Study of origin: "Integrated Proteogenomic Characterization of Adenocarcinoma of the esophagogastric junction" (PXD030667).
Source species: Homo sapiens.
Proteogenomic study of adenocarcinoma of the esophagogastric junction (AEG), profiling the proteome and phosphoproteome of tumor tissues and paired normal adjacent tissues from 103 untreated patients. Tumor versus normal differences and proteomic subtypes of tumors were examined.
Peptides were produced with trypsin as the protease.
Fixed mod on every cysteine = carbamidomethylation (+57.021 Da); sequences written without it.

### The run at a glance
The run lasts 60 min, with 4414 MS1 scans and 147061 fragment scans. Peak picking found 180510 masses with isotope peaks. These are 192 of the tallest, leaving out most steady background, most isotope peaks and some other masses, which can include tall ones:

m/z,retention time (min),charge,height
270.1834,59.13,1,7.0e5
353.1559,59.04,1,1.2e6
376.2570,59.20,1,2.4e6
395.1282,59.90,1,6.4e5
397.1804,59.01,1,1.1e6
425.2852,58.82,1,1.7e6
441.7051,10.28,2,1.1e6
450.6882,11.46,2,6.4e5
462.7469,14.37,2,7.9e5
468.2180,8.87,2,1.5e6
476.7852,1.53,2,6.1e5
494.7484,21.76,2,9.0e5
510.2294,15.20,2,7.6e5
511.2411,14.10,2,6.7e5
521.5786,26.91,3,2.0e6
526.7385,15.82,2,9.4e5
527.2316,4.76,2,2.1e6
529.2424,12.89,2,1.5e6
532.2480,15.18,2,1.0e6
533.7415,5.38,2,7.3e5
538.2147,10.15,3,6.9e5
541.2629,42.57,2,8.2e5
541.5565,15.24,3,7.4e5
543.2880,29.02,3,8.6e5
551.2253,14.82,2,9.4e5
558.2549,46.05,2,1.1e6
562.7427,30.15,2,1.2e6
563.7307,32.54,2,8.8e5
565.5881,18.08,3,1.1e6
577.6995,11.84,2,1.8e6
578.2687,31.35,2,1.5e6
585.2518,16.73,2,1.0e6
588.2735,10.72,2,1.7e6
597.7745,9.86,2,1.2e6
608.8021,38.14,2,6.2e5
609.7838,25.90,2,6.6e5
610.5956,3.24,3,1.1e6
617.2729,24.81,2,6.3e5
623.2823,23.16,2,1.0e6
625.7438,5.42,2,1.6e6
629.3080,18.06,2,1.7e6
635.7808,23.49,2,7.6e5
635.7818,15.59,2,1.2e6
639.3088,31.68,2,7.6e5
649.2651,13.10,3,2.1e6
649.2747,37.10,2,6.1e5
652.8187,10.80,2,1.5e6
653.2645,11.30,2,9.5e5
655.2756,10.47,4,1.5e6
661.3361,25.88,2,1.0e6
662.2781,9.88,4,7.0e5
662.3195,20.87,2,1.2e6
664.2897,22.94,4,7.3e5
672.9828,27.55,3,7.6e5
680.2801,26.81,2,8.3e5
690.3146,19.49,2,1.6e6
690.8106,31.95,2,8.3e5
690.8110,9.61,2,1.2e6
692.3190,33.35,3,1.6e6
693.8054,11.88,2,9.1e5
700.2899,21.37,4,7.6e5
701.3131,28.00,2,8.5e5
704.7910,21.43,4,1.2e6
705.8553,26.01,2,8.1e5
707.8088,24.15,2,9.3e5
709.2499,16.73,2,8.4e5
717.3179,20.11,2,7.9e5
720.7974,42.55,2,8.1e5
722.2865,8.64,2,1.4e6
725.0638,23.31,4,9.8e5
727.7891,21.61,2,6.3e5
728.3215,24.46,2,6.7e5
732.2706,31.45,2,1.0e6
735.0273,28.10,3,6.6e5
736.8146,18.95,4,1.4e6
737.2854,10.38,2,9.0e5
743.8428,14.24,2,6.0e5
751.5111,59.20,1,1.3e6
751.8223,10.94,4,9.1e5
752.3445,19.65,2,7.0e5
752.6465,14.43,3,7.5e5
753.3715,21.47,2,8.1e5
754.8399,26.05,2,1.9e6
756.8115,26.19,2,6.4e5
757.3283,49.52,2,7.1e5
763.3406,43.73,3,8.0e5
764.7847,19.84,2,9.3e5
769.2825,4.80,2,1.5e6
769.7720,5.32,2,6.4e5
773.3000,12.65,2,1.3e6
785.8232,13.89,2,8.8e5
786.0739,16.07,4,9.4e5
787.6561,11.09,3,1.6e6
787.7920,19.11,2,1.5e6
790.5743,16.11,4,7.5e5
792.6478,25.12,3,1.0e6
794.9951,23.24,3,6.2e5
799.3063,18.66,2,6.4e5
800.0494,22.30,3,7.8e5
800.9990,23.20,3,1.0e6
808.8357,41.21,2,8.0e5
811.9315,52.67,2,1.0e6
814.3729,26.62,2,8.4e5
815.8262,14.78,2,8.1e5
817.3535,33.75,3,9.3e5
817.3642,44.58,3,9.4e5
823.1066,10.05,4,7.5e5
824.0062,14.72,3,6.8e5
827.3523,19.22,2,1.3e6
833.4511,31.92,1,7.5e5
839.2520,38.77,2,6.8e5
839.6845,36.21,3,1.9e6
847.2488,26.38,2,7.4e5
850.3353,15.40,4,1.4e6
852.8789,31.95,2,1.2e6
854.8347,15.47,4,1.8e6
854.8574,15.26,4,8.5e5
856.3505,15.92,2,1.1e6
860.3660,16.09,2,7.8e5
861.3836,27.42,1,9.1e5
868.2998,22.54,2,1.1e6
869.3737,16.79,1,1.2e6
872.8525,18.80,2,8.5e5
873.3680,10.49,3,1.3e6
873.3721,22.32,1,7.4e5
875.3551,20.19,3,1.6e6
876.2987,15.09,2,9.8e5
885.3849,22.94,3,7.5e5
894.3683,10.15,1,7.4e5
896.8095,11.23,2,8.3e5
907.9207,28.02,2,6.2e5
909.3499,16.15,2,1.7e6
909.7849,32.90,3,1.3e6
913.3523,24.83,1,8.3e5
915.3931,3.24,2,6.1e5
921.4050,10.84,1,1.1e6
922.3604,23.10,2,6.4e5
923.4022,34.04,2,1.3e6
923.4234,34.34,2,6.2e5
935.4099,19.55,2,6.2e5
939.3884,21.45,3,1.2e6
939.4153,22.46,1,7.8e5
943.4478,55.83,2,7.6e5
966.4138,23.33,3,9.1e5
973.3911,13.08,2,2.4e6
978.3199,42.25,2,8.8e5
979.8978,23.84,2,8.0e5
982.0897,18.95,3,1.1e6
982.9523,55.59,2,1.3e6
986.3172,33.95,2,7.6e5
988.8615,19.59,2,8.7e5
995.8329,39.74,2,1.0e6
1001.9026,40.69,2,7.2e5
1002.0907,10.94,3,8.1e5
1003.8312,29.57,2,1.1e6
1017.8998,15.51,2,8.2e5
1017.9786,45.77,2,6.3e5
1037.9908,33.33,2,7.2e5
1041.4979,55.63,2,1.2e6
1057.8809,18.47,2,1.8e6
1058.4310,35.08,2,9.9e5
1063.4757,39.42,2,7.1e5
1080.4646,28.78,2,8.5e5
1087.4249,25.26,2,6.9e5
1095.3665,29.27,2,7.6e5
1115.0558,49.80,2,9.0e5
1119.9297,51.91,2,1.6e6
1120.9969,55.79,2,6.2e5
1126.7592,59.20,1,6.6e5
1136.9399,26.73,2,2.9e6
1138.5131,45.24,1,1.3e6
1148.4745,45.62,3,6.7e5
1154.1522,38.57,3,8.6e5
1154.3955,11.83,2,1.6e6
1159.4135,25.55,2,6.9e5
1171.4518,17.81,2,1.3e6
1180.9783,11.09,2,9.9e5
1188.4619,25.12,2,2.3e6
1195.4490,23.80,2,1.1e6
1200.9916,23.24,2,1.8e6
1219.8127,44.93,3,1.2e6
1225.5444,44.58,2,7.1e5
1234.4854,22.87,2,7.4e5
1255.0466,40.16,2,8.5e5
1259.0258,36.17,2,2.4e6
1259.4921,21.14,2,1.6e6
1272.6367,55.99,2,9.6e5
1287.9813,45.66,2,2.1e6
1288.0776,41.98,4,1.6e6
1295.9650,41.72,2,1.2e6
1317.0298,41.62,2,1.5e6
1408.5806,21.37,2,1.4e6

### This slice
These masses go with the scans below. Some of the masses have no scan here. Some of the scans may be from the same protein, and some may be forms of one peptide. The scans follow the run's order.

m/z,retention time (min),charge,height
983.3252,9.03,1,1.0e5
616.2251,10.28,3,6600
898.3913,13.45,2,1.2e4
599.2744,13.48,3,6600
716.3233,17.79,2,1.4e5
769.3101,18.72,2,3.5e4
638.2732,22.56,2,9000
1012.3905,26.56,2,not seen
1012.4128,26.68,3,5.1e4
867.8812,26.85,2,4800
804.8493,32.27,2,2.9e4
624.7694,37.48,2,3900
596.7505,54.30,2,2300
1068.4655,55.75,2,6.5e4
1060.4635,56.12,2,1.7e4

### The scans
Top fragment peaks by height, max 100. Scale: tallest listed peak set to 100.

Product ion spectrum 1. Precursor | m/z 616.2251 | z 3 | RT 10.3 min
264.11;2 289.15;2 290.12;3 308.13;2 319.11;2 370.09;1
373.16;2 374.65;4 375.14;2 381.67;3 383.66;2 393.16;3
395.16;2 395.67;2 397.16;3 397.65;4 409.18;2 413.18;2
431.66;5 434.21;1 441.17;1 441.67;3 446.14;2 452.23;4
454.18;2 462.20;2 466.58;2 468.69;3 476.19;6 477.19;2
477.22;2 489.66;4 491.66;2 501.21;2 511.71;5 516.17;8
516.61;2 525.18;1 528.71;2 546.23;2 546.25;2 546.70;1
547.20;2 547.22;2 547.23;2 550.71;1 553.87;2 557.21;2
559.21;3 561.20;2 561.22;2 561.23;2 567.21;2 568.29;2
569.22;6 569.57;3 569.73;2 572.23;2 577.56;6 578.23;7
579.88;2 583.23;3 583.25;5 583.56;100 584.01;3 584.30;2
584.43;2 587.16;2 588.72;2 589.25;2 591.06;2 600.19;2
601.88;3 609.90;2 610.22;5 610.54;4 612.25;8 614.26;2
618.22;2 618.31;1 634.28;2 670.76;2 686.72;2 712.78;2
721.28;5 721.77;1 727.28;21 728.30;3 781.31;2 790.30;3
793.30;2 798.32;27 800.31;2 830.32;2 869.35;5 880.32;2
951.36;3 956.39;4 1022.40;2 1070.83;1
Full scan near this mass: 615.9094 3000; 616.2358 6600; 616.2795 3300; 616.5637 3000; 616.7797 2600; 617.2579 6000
ID: S[Phospho]THTHSCSAADCYNR (more likely than not, 80%); ST[Phospho]HTHSCSAADCYNR (less likely, 15%)
These differ only in where the modification sits.
From: Shiftless antiviral inhibitor of ribosomal frameshifting protein (SHFL, Q9NUL5)
Fragment matches for the leading candidate: 452.23 (y3 +YNR), 612.25 (y4 +C), 727.28 (y5 +D), 798.32 (y6 +A), 869.35 (y7 +A), 956.39 (y8 +S), 670.76 (y11(2+) +HSC), 721.28 (y12(2+) +T), 446.14 (b7(2+)), 489.66 (b8(2+) +S), 525.18 (b9(2+) +A), 618.22 (b11(2+) +AD), 434.21 (y3-H2O), 712.78 (y12-NH3(2+)), 308.13 (b3-H3PO4), 409.18 (b4-H3PO4), 546.25 (b5-H3PO4), 793.30 (b7-H3PO4), 397.16 (b7-H3PO4(2+)), 880.32 (b8-H3PO4), 951.36 (b9-H3PO4), 476.19 (b9-H3PO4(2+)), 516.17 (b9-H2O(2+)), 1022.40 (b10-H3PO4), 511.71 (b10-H3PO4(2+)), 569.22 (b11-H3PO4(2+)), 583.56 (precursor-H3PO4(3+)), 610.22 (precursor-H2O(3+)), 610.54 (precursor-NH3(3+)), 477.22 (internal THTH)

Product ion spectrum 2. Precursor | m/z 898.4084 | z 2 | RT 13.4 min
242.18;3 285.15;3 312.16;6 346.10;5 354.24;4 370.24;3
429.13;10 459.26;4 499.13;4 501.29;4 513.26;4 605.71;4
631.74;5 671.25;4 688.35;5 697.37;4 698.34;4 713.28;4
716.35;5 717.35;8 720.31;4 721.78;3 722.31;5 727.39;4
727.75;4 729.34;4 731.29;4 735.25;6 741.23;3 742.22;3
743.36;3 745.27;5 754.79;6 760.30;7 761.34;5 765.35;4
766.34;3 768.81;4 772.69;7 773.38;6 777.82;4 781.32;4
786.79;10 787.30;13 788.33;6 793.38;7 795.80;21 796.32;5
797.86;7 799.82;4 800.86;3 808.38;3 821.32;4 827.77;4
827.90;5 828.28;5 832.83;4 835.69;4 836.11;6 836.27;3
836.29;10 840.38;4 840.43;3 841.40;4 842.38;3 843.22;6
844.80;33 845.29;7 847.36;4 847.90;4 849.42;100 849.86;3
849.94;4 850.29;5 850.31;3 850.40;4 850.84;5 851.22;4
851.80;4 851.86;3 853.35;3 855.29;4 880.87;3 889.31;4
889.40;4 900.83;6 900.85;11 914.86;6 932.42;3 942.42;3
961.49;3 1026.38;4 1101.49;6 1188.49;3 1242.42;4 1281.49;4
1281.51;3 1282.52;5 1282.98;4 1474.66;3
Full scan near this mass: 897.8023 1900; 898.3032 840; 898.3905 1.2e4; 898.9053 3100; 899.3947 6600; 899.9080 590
ID: none found

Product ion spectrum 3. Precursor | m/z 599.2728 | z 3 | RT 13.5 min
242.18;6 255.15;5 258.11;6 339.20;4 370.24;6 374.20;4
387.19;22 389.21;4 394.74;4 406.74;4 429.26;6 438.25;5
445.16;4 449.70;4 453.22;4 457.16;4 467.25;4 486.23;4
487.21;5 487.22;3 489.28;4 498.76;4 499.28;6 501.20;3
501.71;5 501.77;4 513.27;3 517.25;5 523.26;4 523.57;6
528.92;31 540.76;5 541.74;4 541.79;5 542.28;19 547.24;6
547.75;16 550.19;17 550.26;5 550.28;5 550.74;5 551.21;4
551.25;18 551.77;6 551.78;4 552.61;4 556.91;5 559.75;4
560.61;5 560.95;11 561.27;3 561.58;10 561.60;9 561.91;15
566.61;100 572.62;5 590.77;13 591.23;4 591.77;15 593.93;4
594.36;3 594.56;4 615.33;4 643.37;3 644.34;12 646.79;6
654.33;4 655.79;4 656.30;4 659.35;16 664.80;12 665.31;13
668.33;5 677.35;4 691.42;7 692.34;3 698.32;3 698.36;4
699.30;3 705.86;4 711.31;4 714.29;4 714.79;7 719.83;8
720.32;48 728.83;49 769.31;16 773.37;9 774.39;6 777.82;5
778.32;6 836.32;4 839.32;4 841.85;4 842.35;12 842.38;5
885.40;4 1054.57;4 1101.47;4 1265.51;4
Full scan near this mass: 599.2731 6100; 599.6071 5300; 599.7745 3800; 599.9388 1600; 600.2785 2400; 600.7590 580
ID: IKQEVES[Phospho]EEEKPDR (almost certain, 99%)
From: Cysteine-rich protein 2-binding protein (KAT14, Q9H8E8)
Fragment matches: 387.19 (y3 +PDR), 644.34 (y5 +EK), 773.37 (y6 +E), 777.82 (y12(2+)), 841.85 (y13(2+) +K), 561.58 (y13(3+)), 242.18 (b2 +IK), 370.24 (b3 +Q), 499.28 (b4 +E), 885.40 (y7-NH3), 486.23 (y8-H3PO4(2+)), 550.74 (y9-H3PO4(2+)), 591.23 (y9-NH3(2+)), 664.80 (y11-H3PO4(2+)), 728.83 (y12-H3PO4(2+)), 769.31 (y12-NH3(2+)), 566.61 (precursor-H3PO4(3+)), 561.91 (y13(3+)+i), 665.31 (y11-H3PO4(2+)+i), 778.32 (y12(2+)+i)

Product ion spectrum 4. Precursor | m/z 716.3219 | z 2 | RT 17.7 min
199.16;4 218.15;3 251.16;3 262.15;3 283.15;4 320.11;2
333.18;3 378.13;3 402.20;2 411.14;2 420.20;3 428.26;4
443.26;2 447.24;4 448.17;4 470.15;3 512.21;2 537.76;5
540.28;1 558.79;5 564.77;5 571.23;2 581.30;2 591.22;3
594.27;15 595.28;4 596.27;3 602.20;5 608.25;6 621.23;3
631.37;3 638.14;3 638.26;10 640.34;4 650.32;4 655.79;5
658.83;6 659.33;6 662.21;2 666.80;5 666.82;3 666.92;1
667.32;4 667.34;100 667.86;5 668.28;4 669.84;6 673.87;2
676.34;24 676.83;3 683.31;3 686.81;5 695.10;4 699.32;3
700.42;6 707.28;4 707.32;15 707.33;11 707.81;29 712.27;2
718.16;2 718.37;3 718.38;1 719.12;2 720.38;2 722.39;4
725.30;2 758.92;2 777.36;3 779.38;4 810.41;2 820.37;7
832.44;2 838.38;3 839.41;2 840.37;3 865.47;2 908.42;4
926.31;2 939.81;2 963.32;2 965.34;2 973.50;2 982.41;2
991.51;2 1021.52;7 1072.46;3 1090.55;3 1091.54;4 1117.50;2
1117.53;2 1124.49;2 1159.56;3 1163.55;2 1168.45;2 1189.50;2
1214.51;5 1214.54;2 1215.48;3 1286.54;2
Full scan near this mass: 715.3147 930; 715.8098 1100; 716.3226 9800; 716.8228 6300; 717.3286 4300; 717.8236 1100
ID: RSS[Phospho]LNSISSSDAK (more likely than not, 70%); RS[Phospho]SLNSISSSDAK (less likely, 30%)
These differ only in where the modification sits.
From: Dual specificity calcium/calmodulin-dependent 3',5'-cyclic nucleotide phosphodiesterase 1C (PDE1C, Q14123)
Fragment matches for the leading candidate: 218.15 (y2 +AK), 333.18 (y3 +D), 420.20 (y4 +S), 594.27 (y6 +SS), 908.42 (y9 +NSI), 1021.52 (y10 +L), 411.14 (b3 +RSS[Phospho]), 638.26 (b5 +LN), 725.30 (b6 +S), 838.38 (b7 +I), 1214.51 (b11), 402.20 (y4-H2O), 777.36 (y8-NH3), 1090.55 (y11-H3PO4), 540.28 (b5-H3PO4), 621.23 (b5-NH3), 707.28 (b6-H2O), 820.37 (b7-H2O), 667.34 (precursor-H3PO4(2+)), 707.32 (precursor-H2O(2+)), 707.81 (precursor-NH3(2+))

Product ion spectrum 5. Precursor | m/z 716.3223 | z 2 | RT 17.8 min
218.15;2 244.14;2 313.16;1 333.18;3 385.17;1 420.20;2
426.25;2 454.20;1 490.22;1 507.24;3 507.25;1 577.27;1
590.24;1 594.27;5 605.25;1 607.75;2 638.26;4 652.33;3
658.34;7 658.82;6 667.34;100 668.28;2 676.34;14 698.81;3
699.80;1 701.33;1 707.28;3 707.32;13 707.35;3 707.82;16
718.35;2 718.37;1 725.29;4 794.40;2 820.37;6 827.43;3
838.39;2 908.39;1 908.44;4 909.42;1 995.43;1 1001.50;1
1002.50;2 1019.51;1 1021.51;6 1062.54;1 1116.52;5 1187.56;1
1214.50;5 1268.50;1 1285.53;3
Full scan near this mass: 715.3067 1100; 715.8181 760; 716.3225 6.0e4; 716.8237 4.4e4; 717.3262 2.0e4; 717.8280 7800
ID: RSS[Phospho]LNSISSSDAK (more likely than not, 80%); RS[Phospho]SLNSISSSDAK (less likely, 20%)
These differ only in where the modification sits.
From: Dual specificity calcium/calmodulin-dependent 3',5'-cyclic nucleotide phosphodiesterase 1C (PDE1C, Q14123)
Fragment matches for the leading candidate: 218.15 (y2 +AK), 333.18 (y3 +D), 420.20 (y4 +S), 507.24 (y5 +S), 594.27 (y6 +S), 707.35 (y7 +I), 794.40 (y8 +S), 908.44 (y9 +N), 1021.51 (y10 +L), 244.14 (b2 +RS), 638.26 (b5 +S[Phospho]LN), 725.29 (b6 +S), 838.39 (b7 +I), 1214.50 (b11), 607.75 (b11(2+)), 1285.53 (b12 +A), 490.22 (y5-NH3), 313.16 (b3-H3PO4), 426.25 (b4-H3PO4), 707.28 (b6-H2O), 820.37 (b7-H2O), 827.43 (b8-H3PO4), 908.39 (b8-NH3), 454.20 (b8-H2O(2+)), 995.43 (b9-NH3), 1001.50 (b10-H3PO4), 1116.52 (b11-H3PO4), 1187.56 (b12-H3PO4), 1268.50 (b12-NH3), 667.34 (precursor-H3PO4(2+)), 707.32 (precursor-H2O(2+)), 707.82 (precursor-NH3(2+))

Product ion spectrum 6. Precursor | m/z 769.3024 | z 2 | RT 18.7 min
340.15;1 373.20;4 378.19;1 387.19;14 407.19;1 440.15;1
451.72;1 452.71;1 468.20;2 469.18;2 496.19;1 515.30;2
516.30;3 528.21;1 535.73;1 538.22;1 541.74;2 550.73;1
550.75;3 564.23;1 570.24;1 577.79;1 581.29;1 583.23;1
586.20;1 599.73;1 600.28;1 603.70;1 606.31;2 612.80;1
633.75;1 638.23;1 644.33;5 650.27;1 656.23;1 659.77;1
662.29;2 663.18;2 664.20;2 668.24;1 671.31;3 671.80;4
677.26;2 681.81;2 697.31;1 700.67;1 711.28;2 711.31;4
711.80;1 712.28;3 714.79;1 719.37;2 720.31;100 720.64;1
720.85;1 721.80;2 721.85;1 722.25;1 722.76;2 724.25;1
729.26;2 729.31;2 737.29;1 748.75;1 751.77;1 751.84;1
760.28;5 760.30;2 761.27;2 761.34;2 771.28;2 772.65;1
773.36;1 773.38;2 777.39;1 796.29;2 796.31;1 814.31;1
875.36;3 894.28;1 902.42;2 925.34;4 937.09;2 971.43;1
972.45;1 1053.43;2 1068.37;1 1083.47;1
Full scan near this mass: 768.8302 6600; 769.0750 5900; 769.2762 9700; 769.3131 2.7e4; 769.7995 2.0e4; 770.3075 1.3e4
Against scan 3, the neutral mass is about 258.21 Da lighter. Shared peaks include that scan's y3, y5 and y6.
ID: [Gln->pyro-Glu]-QEVES[Phospho]EEEKPDR (almost certain, 99%)
From: Cysteine-rich protein 2-binding protein (KAT14, Q9H8E8)
Fragment matches: 387.19 (y3 +PDR), 515.30 (y4 +K), 644.33 (y5 +E), 773.38 (y6 +E), 902.42 (y7 +E), 451.72 (y7(2+)), 599.73 (y9(2+) +ES[Phospho]), 340.15 (b3 +[Gln->pyro-Glu]-QEV), 894.28 (b7), 378.19 (y6-H2O(2+)), 971.43 (y8-H3PO4), 550.75 (y9-H3PO4(2+)), 600.28 (y10-H3PO4(2+)), 538.22 (b5-H3PO4), 796.29 (b7-H3PO4), 925.34 (b8-H3PO4), 1053.43 (b9-H3PO4), 720.31 (precursor-H3PO4(2+)), 760.30 (precursor-H2O(2+))

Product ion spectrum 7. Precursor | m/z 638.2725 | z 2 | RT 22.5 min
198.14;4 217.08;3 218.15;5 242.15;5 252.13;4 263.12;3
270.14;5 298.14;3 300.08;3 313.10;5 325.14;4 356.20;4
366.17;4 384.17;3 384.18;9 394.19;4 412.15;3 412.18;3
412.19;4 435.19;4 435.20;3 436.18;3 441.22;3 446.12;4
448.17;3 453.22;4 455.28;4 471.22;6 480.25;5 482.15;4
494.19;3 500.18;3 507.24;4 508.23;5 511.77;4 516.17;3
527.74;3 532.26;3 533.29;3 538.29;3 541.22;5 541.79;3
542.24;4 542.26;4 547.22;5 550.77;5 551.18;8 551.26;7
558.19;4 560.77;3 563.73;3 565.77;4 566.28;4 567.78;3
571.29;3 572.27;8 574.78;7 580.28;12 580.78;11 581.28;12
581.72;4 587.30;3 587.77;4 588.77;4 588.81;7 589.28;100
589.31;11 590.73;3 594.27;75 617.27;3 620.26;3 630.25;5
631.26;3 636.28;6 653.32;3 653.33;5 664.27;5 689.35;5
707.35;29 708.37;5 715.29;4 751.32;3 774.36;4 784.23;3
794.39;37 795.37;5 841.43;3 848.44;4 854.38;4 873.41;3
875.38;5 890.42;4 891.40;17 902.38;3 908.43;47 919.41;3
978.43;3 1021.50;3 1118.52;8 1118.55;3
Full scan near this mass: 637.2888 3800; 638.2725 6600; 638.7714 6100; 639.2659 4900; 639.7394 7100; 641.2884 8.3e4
ID: S[Phospho]SLNSISSSDAK (more likely than not, 65%); SS[Phospho]LNSISSSDAK (less likely, 35%)
These differ only in where the modification sits.
From: Dual specificity calcium/calmodulin-dependent 3',5'-cyclic nucleotide phosphodiesterase 1C (PDE1C, Q14123)
Fragment matches for the leading candidate: 218.15 (y2 +AK), 507.24 (y5 +SSD), 594.27 (y6 +S), 707.35 (y7 +I), 794.39 (y8 +S), 908.43 (y9 +N), 689.35 (y7-H2O), 890.42 (y9-H2O), 891.40 (y9-NH3), 270.14 (b3-H3PO4), 384.18 (b4-H3PO4), 471.22 (b5-H3PO4), 551.18 (b5-H2O), 664.27 (b6-H2O), 589.28 (precursor-H3PO4(2+))

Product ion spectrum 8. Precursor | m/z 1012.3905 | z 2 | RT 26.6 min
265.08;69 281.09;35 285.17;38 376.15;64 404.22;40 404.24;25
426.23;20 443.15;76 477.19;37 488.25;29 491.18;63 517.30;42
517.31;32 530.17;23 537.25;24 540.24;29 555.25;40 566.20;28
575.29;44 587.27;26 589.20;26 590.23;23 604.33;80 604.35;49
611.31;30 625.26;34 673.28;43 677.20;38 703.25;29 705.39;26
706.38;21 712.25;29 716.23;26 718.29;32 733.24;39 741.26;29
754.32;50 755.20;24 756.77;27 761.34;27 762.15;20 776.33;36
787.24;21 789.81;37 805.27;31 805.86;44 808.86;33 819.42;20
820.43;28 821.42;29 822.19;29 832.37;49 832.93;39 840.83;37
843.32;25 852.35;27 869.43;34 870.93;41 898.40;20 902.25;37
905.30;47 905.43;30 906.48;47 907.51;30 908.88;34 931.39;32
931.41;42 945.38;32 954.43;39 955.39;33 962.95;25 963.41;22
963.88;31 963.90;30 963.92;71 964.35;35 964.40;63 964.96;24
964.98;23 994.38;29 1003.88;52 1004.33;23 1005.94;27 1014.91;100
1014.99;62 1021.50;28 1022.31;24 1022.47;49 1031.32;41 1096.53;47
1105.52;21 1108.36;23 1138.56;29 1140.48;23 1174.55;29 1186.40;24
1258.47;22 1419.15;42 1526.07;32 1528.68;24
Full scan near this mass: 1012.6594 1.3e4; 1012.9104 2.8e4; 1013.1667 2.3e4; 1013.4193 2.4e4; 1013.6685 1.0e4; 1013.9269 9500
ID: M[Oxidation]DIDS[Phospho]EDTDSNTSLQTR (highly likely, 85%); M[Oxidation]DIDSEDT[Phospho]DSNTSLQTR (less likely, 15%)
These differ only in where the modification sits.
From: Cysteine-rich protein 2-binding protein (KAT14, Q9H8E8)
Fragment matches for the leading candidate: 404.22 (y3 +QTR), 517.31 (y4 +L), 604.35 (y5 +S), 705.39 (y6 +T), 819.42 (y7 +N), 906.48 (y8 +S), 1021.50 (y9 +D), 376.15 (b3 +M[Oxidation]DI), 491.18 (b4 +D), 787.24 (b6 +S[Phospho]E), 902.25 (b7 +D), 1105.52 (y10-NH3), 832.37 (y15-H3PO4(2+)), 963.41 (precursor-H3PO4(2+)), 1003.88 (precursor-NH3(2+)), 963.90 (precursor-H3PO4(2+)+i), 964.40 (precursor-H3PO4(2+)+2i)

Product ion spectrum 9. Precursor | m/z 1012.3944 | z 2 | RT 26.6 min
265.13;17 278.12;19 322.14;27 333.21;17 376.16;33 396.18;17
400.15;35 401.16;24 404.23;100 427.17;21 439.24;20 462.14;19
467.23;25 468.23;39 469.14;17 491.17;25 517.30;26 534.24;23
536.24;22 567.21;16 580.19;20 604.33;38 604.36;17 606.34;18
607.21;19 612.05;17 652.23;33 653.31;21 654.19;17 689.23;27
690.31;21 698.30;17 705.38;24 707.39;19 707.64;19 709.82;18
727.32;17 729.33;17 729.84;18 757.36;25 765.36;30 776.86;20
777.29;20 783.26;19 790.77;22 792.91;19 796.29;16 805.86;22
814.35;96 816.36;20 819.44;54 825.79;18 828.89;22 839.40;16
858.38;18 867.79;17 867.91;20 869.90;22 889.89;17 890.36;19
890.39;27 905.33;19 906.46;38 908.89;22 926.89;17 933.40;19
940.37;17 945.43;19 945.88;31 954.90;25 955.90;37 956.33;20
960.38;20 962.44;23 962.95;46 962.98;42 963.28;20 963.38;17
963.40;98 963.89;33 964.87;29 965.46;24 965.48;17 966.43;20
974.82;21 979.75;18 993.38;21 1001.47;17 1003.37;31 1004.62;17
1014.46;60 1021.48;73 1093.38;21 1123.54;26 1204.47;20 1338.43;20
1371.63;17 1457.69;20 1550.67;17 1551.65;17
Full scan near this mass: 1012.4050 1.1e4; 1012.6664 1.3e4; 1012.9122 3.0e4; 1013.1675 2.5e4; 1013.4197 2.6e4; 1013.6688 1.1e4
The same precursor as scan 8 and at about the same time. The peaks in common include that scan's b3, b4, y3, y5, y6, y7, y8 and y9.
ID: M[Oxidation]DIDS[Phospho]EDTDSNTSLQTR (highly likely, 85%); M[Oxidation]DIDSEDT[Phospho]DSNTSLQTR (less likely, 15%)
These differ only in where the modification sits.
From: Cysteine-rich protein 2-binding protein (KAT14, Q9H8E8)
Fragment matches for the leading candidate: 404.23 (y3 +QTR), 517.30 (y4 +L), 604.33 (y5 +S), 705.38 (y6 +T), 819.44 (y7 +N), 906.46 (y8 +S), 1021.48 (y9 +D), 376.16 (b3 +M[Oxidation]DI), 491.17 (b4 +D), 1550.67 (y14-H3PO4), 889.89 (y16-H3PO4(2+)), 689.23 (b6-H3PO4), 905.33 (b8-H3PO4), 963.40 (precursor-H3PO4(2+)), 1003.37 (precursor-H2O(2+)), 890.39 (y16-H3PO4(2+)+i)

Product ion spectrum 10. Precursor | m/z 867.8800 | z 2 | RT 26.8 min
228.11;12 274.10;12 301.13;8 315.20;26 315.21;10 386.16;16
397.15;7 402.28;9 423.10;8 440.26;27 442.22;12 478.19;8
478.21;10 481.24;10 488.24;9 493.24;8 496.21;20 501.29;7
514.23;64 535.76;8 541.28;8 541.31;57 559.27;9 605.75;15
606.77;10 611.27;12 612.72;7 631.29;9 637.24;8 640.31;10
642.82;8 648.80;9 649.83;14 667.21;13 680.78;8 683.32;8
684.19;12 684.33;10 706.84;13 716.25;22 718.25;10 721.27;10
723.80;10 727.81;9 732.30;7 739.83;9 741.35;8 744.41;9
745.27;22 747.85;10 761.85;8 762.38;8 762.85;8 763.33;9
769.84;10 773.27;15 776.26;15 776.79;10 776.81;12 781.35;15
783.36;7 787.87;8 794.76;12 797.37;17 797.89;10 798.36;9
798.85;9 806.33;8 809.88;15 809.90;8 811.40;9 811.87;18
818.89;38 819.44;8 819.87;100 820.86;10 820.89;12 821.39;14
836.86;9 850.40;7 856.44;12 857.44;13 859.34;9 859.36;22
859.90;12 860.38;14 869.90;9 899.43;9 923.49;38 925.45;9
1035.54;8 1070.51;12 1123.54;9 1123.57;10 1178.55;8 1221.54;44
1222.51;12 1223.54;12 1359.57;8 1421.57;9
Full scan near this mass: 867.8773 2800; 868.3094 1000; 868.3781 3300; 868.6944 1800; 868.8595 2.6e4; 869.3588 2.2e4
ID: PSNSQPTS[Phospho]PSLEDPAK (more likely than not, 70%)
From: Cingulin-like protein 1 (CGNL1, Q0VF96), if the peptide is right
Fragment matches: 315.20 (y3 +PAK), 559.27 (y5 +ED), 856.44 (y8 +PSL), 1221.54 (y11 +PTS[Phospho]), 386.16 (b4), 514.23 (b5 +Q), 611.27 (b6 +P), 925.45 (y9-H3PO4), 1123.57 (y11-H3PO4), 496.21 (b5-H2O), 781.35 (b8-H3PO4), 818.89 (precursor-H3PO4(2+)), 859.36 (precursor-NH3(2+)), 857.44 (y8+i)

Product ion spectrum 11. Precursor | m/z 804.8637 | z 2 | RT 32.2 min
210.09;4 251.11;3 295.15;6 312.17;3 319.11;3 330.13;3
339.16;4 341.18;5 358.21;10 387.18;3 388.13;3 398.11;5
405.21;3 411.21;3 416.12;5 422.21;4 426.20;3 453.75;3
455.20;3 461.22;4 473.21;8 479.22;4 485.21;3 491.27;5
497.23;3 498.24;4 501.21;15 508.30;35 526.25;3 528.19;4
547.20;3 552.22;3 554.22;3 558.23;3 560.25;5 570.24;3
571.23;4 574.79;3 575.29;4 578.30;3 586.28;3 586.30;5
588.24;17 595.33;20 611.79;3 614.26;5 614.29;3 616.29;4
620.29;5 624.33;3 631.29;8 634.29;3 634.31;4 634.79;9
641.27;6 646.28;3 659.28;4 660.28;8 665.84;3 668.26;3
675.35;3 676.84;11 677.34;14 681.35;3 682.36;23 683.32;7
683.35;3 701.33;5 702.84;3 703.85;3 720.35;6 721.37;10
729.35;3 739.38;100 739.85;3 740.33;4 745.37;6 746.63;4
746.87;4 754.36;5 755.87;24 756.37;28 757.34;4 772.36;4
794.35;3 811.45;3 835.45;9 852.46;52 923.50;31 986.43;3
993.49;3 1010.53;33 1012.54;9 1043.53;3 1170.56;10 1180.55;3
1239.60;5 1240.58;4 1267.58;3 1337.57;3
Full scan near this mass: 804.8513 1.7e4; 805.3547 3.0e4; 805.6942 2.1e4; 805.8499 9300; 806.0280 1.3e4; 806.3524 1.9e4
ID: ASLS[Phospho]CSALGSSPVHR (almost certain, 99%)
From: G protein-regulated inducer of neurite outgrowth 2 (GPRIN2, O60269)
Fragment matches: 312.17 (y2 +HR), 508.30 (y4 +PV), 595.33 (y5 +S), 682.36 (y6 +S), 739.38 (y7 +G), 852.46 (y8 +L), 923.50 (y9 +A), 1010.53 (y10 +S), 1170.56 (y11 +C), 1337.57 (y12 +S[Phospho]), 295.15 (y2-NH3), 491.27 (y4-NH3), 578.30 (y5-NH3), 721.37 (y7-H2O), 835.45 (y8-NH3), 453.75 (y9-NH3(2+)), 1239.60 (y12-H3PO4), 620.29 (y12-H3PO4(2+)), 660.28 (y12-H2O(2+)), 676.84 (y13-H3PO4(2+)), 720.35 (y14-H3PO4(2+)), 341.18 (b4-H3PO4), 501.21 (b5-H3PO4), 588.24 (b6-H3PO4), 659.28 (b7-H3PO4), 772.36 (b8-H3PO4), 755.87 (precursor-H3PO4(2+)), 677.34 (y13-H3PO4(2+)+i), 756.37 (precursor-H3PO4(2+)+i)

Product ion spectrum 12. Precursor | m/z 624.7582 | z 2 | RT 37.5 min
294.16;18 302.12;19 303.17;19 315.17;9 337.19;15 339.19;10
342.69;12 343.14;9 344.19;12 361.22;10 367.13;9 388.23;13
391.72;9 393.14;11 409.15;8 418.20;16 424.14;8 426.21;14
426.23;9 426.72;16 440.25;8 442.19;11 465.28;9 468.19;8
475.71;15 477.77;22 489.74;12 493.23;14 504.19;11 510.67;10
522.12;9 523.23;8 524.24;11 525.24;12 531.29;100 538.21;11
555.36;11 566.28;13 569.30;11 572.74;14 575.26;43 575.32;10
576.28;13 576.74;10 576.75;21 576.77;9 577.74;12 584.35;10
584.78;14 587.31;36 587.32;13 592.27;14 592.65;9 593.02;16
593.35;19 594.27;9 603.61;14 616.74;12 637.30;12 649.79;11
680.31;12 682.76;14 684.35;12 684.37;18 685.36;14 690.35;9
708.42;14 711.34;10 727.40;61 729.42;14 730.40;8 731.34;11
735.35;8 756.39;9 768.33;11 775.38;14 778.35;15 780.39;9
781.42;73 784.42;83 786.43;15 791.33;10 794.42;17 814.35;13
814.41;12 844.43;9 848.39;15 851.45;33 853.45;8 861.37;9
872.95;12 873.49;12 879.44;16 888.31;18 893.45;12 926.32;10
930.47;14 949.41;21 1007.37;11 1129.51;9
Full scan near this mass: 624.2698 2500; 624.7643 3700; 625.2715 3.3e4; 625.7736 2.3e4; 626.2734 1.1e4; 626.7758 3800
ID: [Gln->pyro-Glu]-QDS[Phospho]AGPVLDGAR (highly likely, 90%)
From: Cingulin-like protein 1 (CGNL1, Q0VF96)
Fragment matches: 303.17 (y3 +GAR), 418.20 (y4 +D), 531.29 (y5 +L), 727.40 (y7 +PV), 784.42 (y8 +G), 522.12 (b5), 424.14 (b5-H3PO4)

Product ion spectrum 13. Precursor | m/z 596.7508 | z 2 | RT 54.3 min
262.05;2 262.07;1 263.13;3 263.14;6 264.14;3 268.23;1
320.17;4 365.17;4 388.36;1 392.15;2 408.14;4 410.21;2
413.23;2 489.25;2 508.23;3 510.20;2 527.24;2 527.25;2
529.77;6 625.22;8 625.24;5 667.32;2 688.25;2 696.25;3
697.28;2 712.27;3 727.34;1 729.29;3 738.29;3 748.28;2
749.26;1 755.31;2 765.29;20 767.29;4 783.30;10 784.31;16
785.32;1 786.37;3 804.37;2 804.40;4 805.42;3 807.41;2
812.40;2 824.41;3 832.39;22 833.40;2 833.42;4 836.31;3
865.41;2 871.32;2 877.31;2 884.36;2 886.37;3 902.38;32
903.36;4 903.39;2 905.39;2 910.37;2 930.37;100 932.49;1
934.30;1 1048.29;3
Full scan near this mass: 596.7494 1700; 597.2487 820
ID: SRS[Phospho]VDSAFPF (about even, 50%); S[Phospho]RSVDSAFPF (about even, 45%)
These differ only in where the modification sits.
From: Cingulin-like protein 1 (CGNL1, Q0VF96)
Fragment matches for the leading candidate: 263.14 (y2 +PF), 410.21 (y3 +F), 510.20 (b4), 625.24 (b5 +D), 712.27 (b6 +S), 783.30 (b7 +A), 392.15 (b7(2+)), 930.37 (b8 +F), 527.25 (b5-H3PO4), 765.29 (b7-H2O), 832.39 (b8-H3PO4), 755.31 (a7), 902.38 (a8)

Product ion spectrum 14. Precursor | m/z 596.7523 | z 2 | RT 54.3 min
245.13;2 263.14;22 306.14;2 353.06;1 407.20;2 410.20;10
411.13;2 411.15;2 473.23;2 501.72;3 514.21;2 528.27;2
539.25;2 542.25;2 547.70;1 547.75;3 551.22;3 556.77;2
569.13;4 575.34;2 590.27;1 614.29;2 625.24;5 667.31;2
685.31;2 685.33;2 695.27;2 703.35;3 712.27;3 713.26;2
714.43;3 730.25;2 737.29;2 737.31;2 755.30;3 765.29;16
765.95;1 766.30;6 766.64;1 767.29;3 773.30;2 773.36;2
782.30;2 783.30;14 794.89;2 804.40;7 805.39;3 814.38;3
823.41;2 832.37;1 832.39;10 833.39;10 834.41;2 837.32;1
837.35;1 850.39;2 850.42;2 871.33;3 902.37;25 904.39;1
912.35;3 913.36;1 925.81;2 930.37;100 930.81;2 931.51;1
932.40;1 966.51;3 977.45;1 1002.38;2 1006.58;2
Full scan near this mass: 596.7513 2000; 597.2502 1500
ID: SRS[Phospho]VDSAFPF (more likely than not, 70%); S[Phospho]RSVDSAFPF (less likely, 25%)
These differ only in where the modification sits.
From: Cingulin-like protein 1 (CGNL1, Q0VF96)
Fragment matches for the leading candidate: 263.14 (y2 +PF), 410.20 (y3 +F), 411.15 (b3 +SRS[Phospho]), 625.24 (b5 +VD), 712.27 (b6 +S), 783.30 (b7 +A), 930.37 (b8 +F), 514.21 (b9(2+) +P), 614.29 (b6-H3PO4), 685.33 (b7-H3PO4), 765.29 (b7-H2O), 832.39 (b8-H3PO4), 912.35 (b8-H2O), 902.37 (a8), 833.39 (b8-H3PO4+i)

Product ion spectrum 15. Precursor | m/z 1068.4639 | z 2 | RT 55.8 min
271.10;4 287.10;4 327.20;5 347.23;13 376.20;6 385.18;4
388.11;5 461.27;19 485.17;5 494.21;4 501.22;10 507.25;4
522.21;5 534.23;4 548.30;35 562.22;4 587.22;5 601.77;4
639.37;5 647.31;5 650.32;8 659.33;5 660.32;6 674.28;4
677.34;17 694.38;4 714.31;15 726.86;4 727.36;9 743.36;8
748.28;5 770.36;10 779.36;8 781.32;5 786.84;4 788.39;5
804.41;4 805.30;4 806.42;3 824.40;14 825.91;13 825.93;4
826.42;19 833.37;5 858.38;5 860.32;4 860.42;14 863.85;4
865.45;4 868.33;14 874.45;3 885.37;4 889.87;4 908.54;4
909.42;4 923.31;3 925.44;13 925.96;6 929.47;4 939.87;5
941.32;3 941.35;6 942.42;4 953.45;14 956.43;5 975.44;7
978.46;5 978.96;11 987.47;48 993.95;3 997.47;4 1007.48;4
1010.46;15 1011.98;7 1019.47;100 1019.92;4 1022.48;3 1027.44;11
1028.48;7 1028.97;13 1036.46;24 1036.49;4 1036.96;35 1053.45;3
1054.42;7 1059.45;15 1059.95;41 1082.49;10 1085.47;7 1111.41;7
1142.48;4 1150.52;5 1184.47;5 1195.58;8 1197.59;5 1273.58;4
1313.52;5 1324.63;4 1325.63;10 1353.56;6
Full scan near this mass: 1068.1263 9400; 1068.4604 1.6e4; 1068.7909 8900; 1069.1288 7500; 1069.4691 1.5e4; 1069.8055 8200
ID: [Acetyl]-M[Oxidation]ES[Phospho]PTKEIEEFESNSLK (almost certain, 98%)
From: Dual specificity calcium/calmodulin-dependent 3',5'-cyclic nucleotide phosphodiesterase 1C (PDE1C, Q14123)
Fragment matches: 347.23 (y3 +SLK), 461.27 (y4 +N), 548.30 (y5 +S), 677.34 (y6 +E), 824.40 (y7 +F), 953.45 (y8 +E), 1082.49 (y9 +E), 1195.58 (y10 +I), 1324.63 (y11 +E), 726.86 (y12(2+) +K), 825.91 (y14(2+) +PT), 909.42 (y15(2+) +S[Phospho]), 941.32 (b7), 1054.42 (b8 +I), 659.33 (y6-H2O), 660.32 (y6-NH3), 806.42 (y7-H2O), 860.42 (y15-H3PO4(2+)), 388.11 (b3-H3PO4), 485.17 (b4-H3PO4), 714.31 (b6-H3PO4), 923.31 (b7-H2O), 956.43 (b8-H3PO4), 1085.47 (b9-H3PO4), 889.87 (b15-H3PO4(2+)), 1019.47 (precursor-H3PO4(2+)), 1036.46 (precursor-CH4SO(2+)), 1059.45 (precursor-H2O(2+)), 1059.95 (precursor-NH3(2+)), 327.20 (internal PTK), 826.42 (y14(2+)+i), 1036.96 (precursor-CH4SO(2+)+i)

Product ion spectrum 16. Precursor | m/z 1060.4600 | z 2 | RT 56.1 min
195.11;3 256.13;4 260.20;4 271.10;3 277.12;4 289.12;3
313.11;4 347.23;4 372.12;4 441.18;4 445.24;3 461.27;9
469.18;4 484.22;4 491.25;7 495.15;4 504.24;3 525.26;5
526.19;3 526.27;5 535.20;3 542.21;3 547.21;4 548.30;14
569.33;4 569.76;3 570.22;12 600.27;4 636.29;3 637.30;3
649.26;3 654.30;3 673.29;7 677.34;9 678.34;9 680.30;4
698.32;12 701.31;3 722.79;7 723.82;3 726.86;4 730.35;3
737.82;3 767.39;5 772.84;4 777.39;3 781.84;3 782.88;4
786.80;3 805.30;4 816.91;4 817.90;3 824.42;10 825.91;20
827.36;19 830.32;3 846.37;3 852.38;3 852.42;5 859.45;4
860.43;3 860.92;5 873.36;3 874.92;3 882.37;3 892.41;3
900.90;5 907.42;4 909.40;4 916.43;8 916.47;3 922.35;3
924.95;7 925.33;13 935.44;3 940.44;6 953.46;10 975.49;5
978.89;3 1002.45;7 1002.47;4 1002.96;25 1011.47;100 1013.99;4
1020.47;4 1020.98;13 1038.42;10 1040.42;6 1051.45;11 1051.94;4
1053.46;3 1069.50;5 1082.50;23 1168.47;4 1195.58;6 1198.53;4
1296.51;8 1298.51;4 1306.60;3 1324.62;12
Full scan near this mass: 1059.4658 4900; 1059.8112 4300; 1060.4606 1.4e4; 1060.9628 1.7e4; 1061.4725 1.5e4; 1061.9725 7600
Relative to scan 15, this peptide measures about 16.01 Da lighter. The peaks in common include that scan's y7, y8, y9, y10, y11, y12(2+), y14(2+) and y15(2+). Moved by the same mass: scan 15's b7 to 925.33, b8 to 1038.42.
ID: [Acetyl]-MES[Phospho]PTKEIEEFESNSLK (almost certain, 98%)
From: Dual specificity calcium/calmodulin-dependent 3',5'-cyclic nucleotide phosphodiesterase 1C (PDE1C, Q14123)
Fragment matches: 260.20 (y2 +LK), 347.23 (y3 +S), 461.27 (y4 +N), 548.30 (y5 +S), 677.34 (y6 +E), 824.42 (y7 +F), 953.46 (y8 +E), 1082.50 (y9 +E), 1195.58 (y10 +I), 1324.62 (y11 +E), 726.86 (y12(2+) +K), 777.39 (y13(2+) +T), 825.91 (y14(2+) +P), 909.40 (y15(2+) +S[Phospho]), 925.33 (b7), 1038.42 (b8 +I), 1296.51 (b10 +EE), 786.80 (b12(2+) +FE), 830.32 (b13(2+) +S), 935.44 (y8-H2O), 1306.60 (y11-H2O), 654.30 (y11-NH3(2+)), 816.91 (y14-H2O(2+)), 860.43 (y15-H3PO4(2+)), 900.90 (y15-NH3(2+)), 924.95 (y16-H3PO4(2+)), 372.12 (b3-H3PO4), 469.18 (b4-H3PO4), 570.22 (b5-H3PO4), 698.32 (b6-H3PO4), 827.36 (b7-H3PO4), 940.44 (b8-H3PO4), 1069.50 (b9-H3PO4), 1198.53 (b10-H3PO4), 673.29 (b11-H3PO4(2+)), 737.82 (b12-H3PO4(2+)), 922.35 (b15-NH3(2+)), 978.89 (b16-NH3(2+)), 1011.47 (precursor-H3PO4(2+)), 1051.45 (precursor-H2O(2+)), 1051.94 (precursor-NH3(2+)), 277.12 (internal EF), 495.15 (internal ES[Phospho]PT), 535.20 (internal EEFE), 569.33 (internal PTKEI), 860.92 (y15-H3PO4(2+)+i)

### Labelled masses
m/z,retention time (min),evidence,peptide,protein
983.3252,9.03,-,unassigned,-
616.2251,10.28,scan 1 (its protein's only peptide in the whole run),S[Phospho]THTHSCSAADCYNR (site uncertain),SHFL (rests on one peptide)
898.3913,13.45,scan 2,unassigned,-
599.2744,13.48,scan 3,IKQEVES[Phospho]EEEKPDR,KAT14
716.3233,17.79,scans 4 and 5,RSS[Phospho]LNSISSSDAK (site uncertain),PDE1C
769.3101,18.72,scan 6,[Gln->pyro-Glu]-QEVES[Phospho]EEEKPDR,KAT14
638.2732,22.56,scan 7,S[Phospho]SLNSISSSDAK (site uncertain),PDE1C
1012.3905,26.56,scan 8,M[Oxidation]DIDS[Phospho]EDTDSNTSLQTR (site uncertain),KAT14
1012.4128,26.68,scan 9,M[Oxidation]DIDS[Phospho]EDTDSNTSLQTR (site uncertain),KAT14
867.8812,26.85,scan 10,PSNSQPTS[Phospho]PSLEDPAK (uncertain),"CGNL1, if the peptide is right"
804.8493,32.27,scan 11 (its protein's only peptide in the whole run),ASLS[Phospho]CSALGSSPVHR,GPRIN2 (rests on one peptide)
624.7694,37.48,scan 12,[Gln->pyro-Glu]-QDS[Phospho]AGPVLDGAR,CGNL1
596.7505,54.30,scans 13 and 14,SRS[Phospho]VDSAFPF (site uncertain),CGNL1
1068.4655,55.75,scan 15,[Acetyl]-M[Oxidation]ES[Phospho]PTKEIEEFESNSLK,PDE1C
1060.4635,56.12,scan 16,[Acetyl]-MES[Phospho]PTKEIEEFESNSLK,PDE1C

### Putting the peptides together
- Scans 3, 6, 8 and 9: 3 peptides of Cysteine-rich protein 2-binding protein (KAT14, Q9H8E8). These scans cover residues 410-440 of its 782 residues.
- Scans 4, 5, 7, 15 and 16: 3 peptides of Dual specificity calcium/calmodulin-dependent 3',5'-cyclic nucleotide phosphodiesterase 1C (PDE1C, Q14123). These scans cover residues 1-17 and 467-479 of its 709 residues.
- Scans 12, 13 and 14: 2 peptides of Cingulin-like protein 1 (CGNL1, Q0VF96). These scans cover residues 281-292 and 386-395 of its 1302 residues. Scan 10 may belong here too.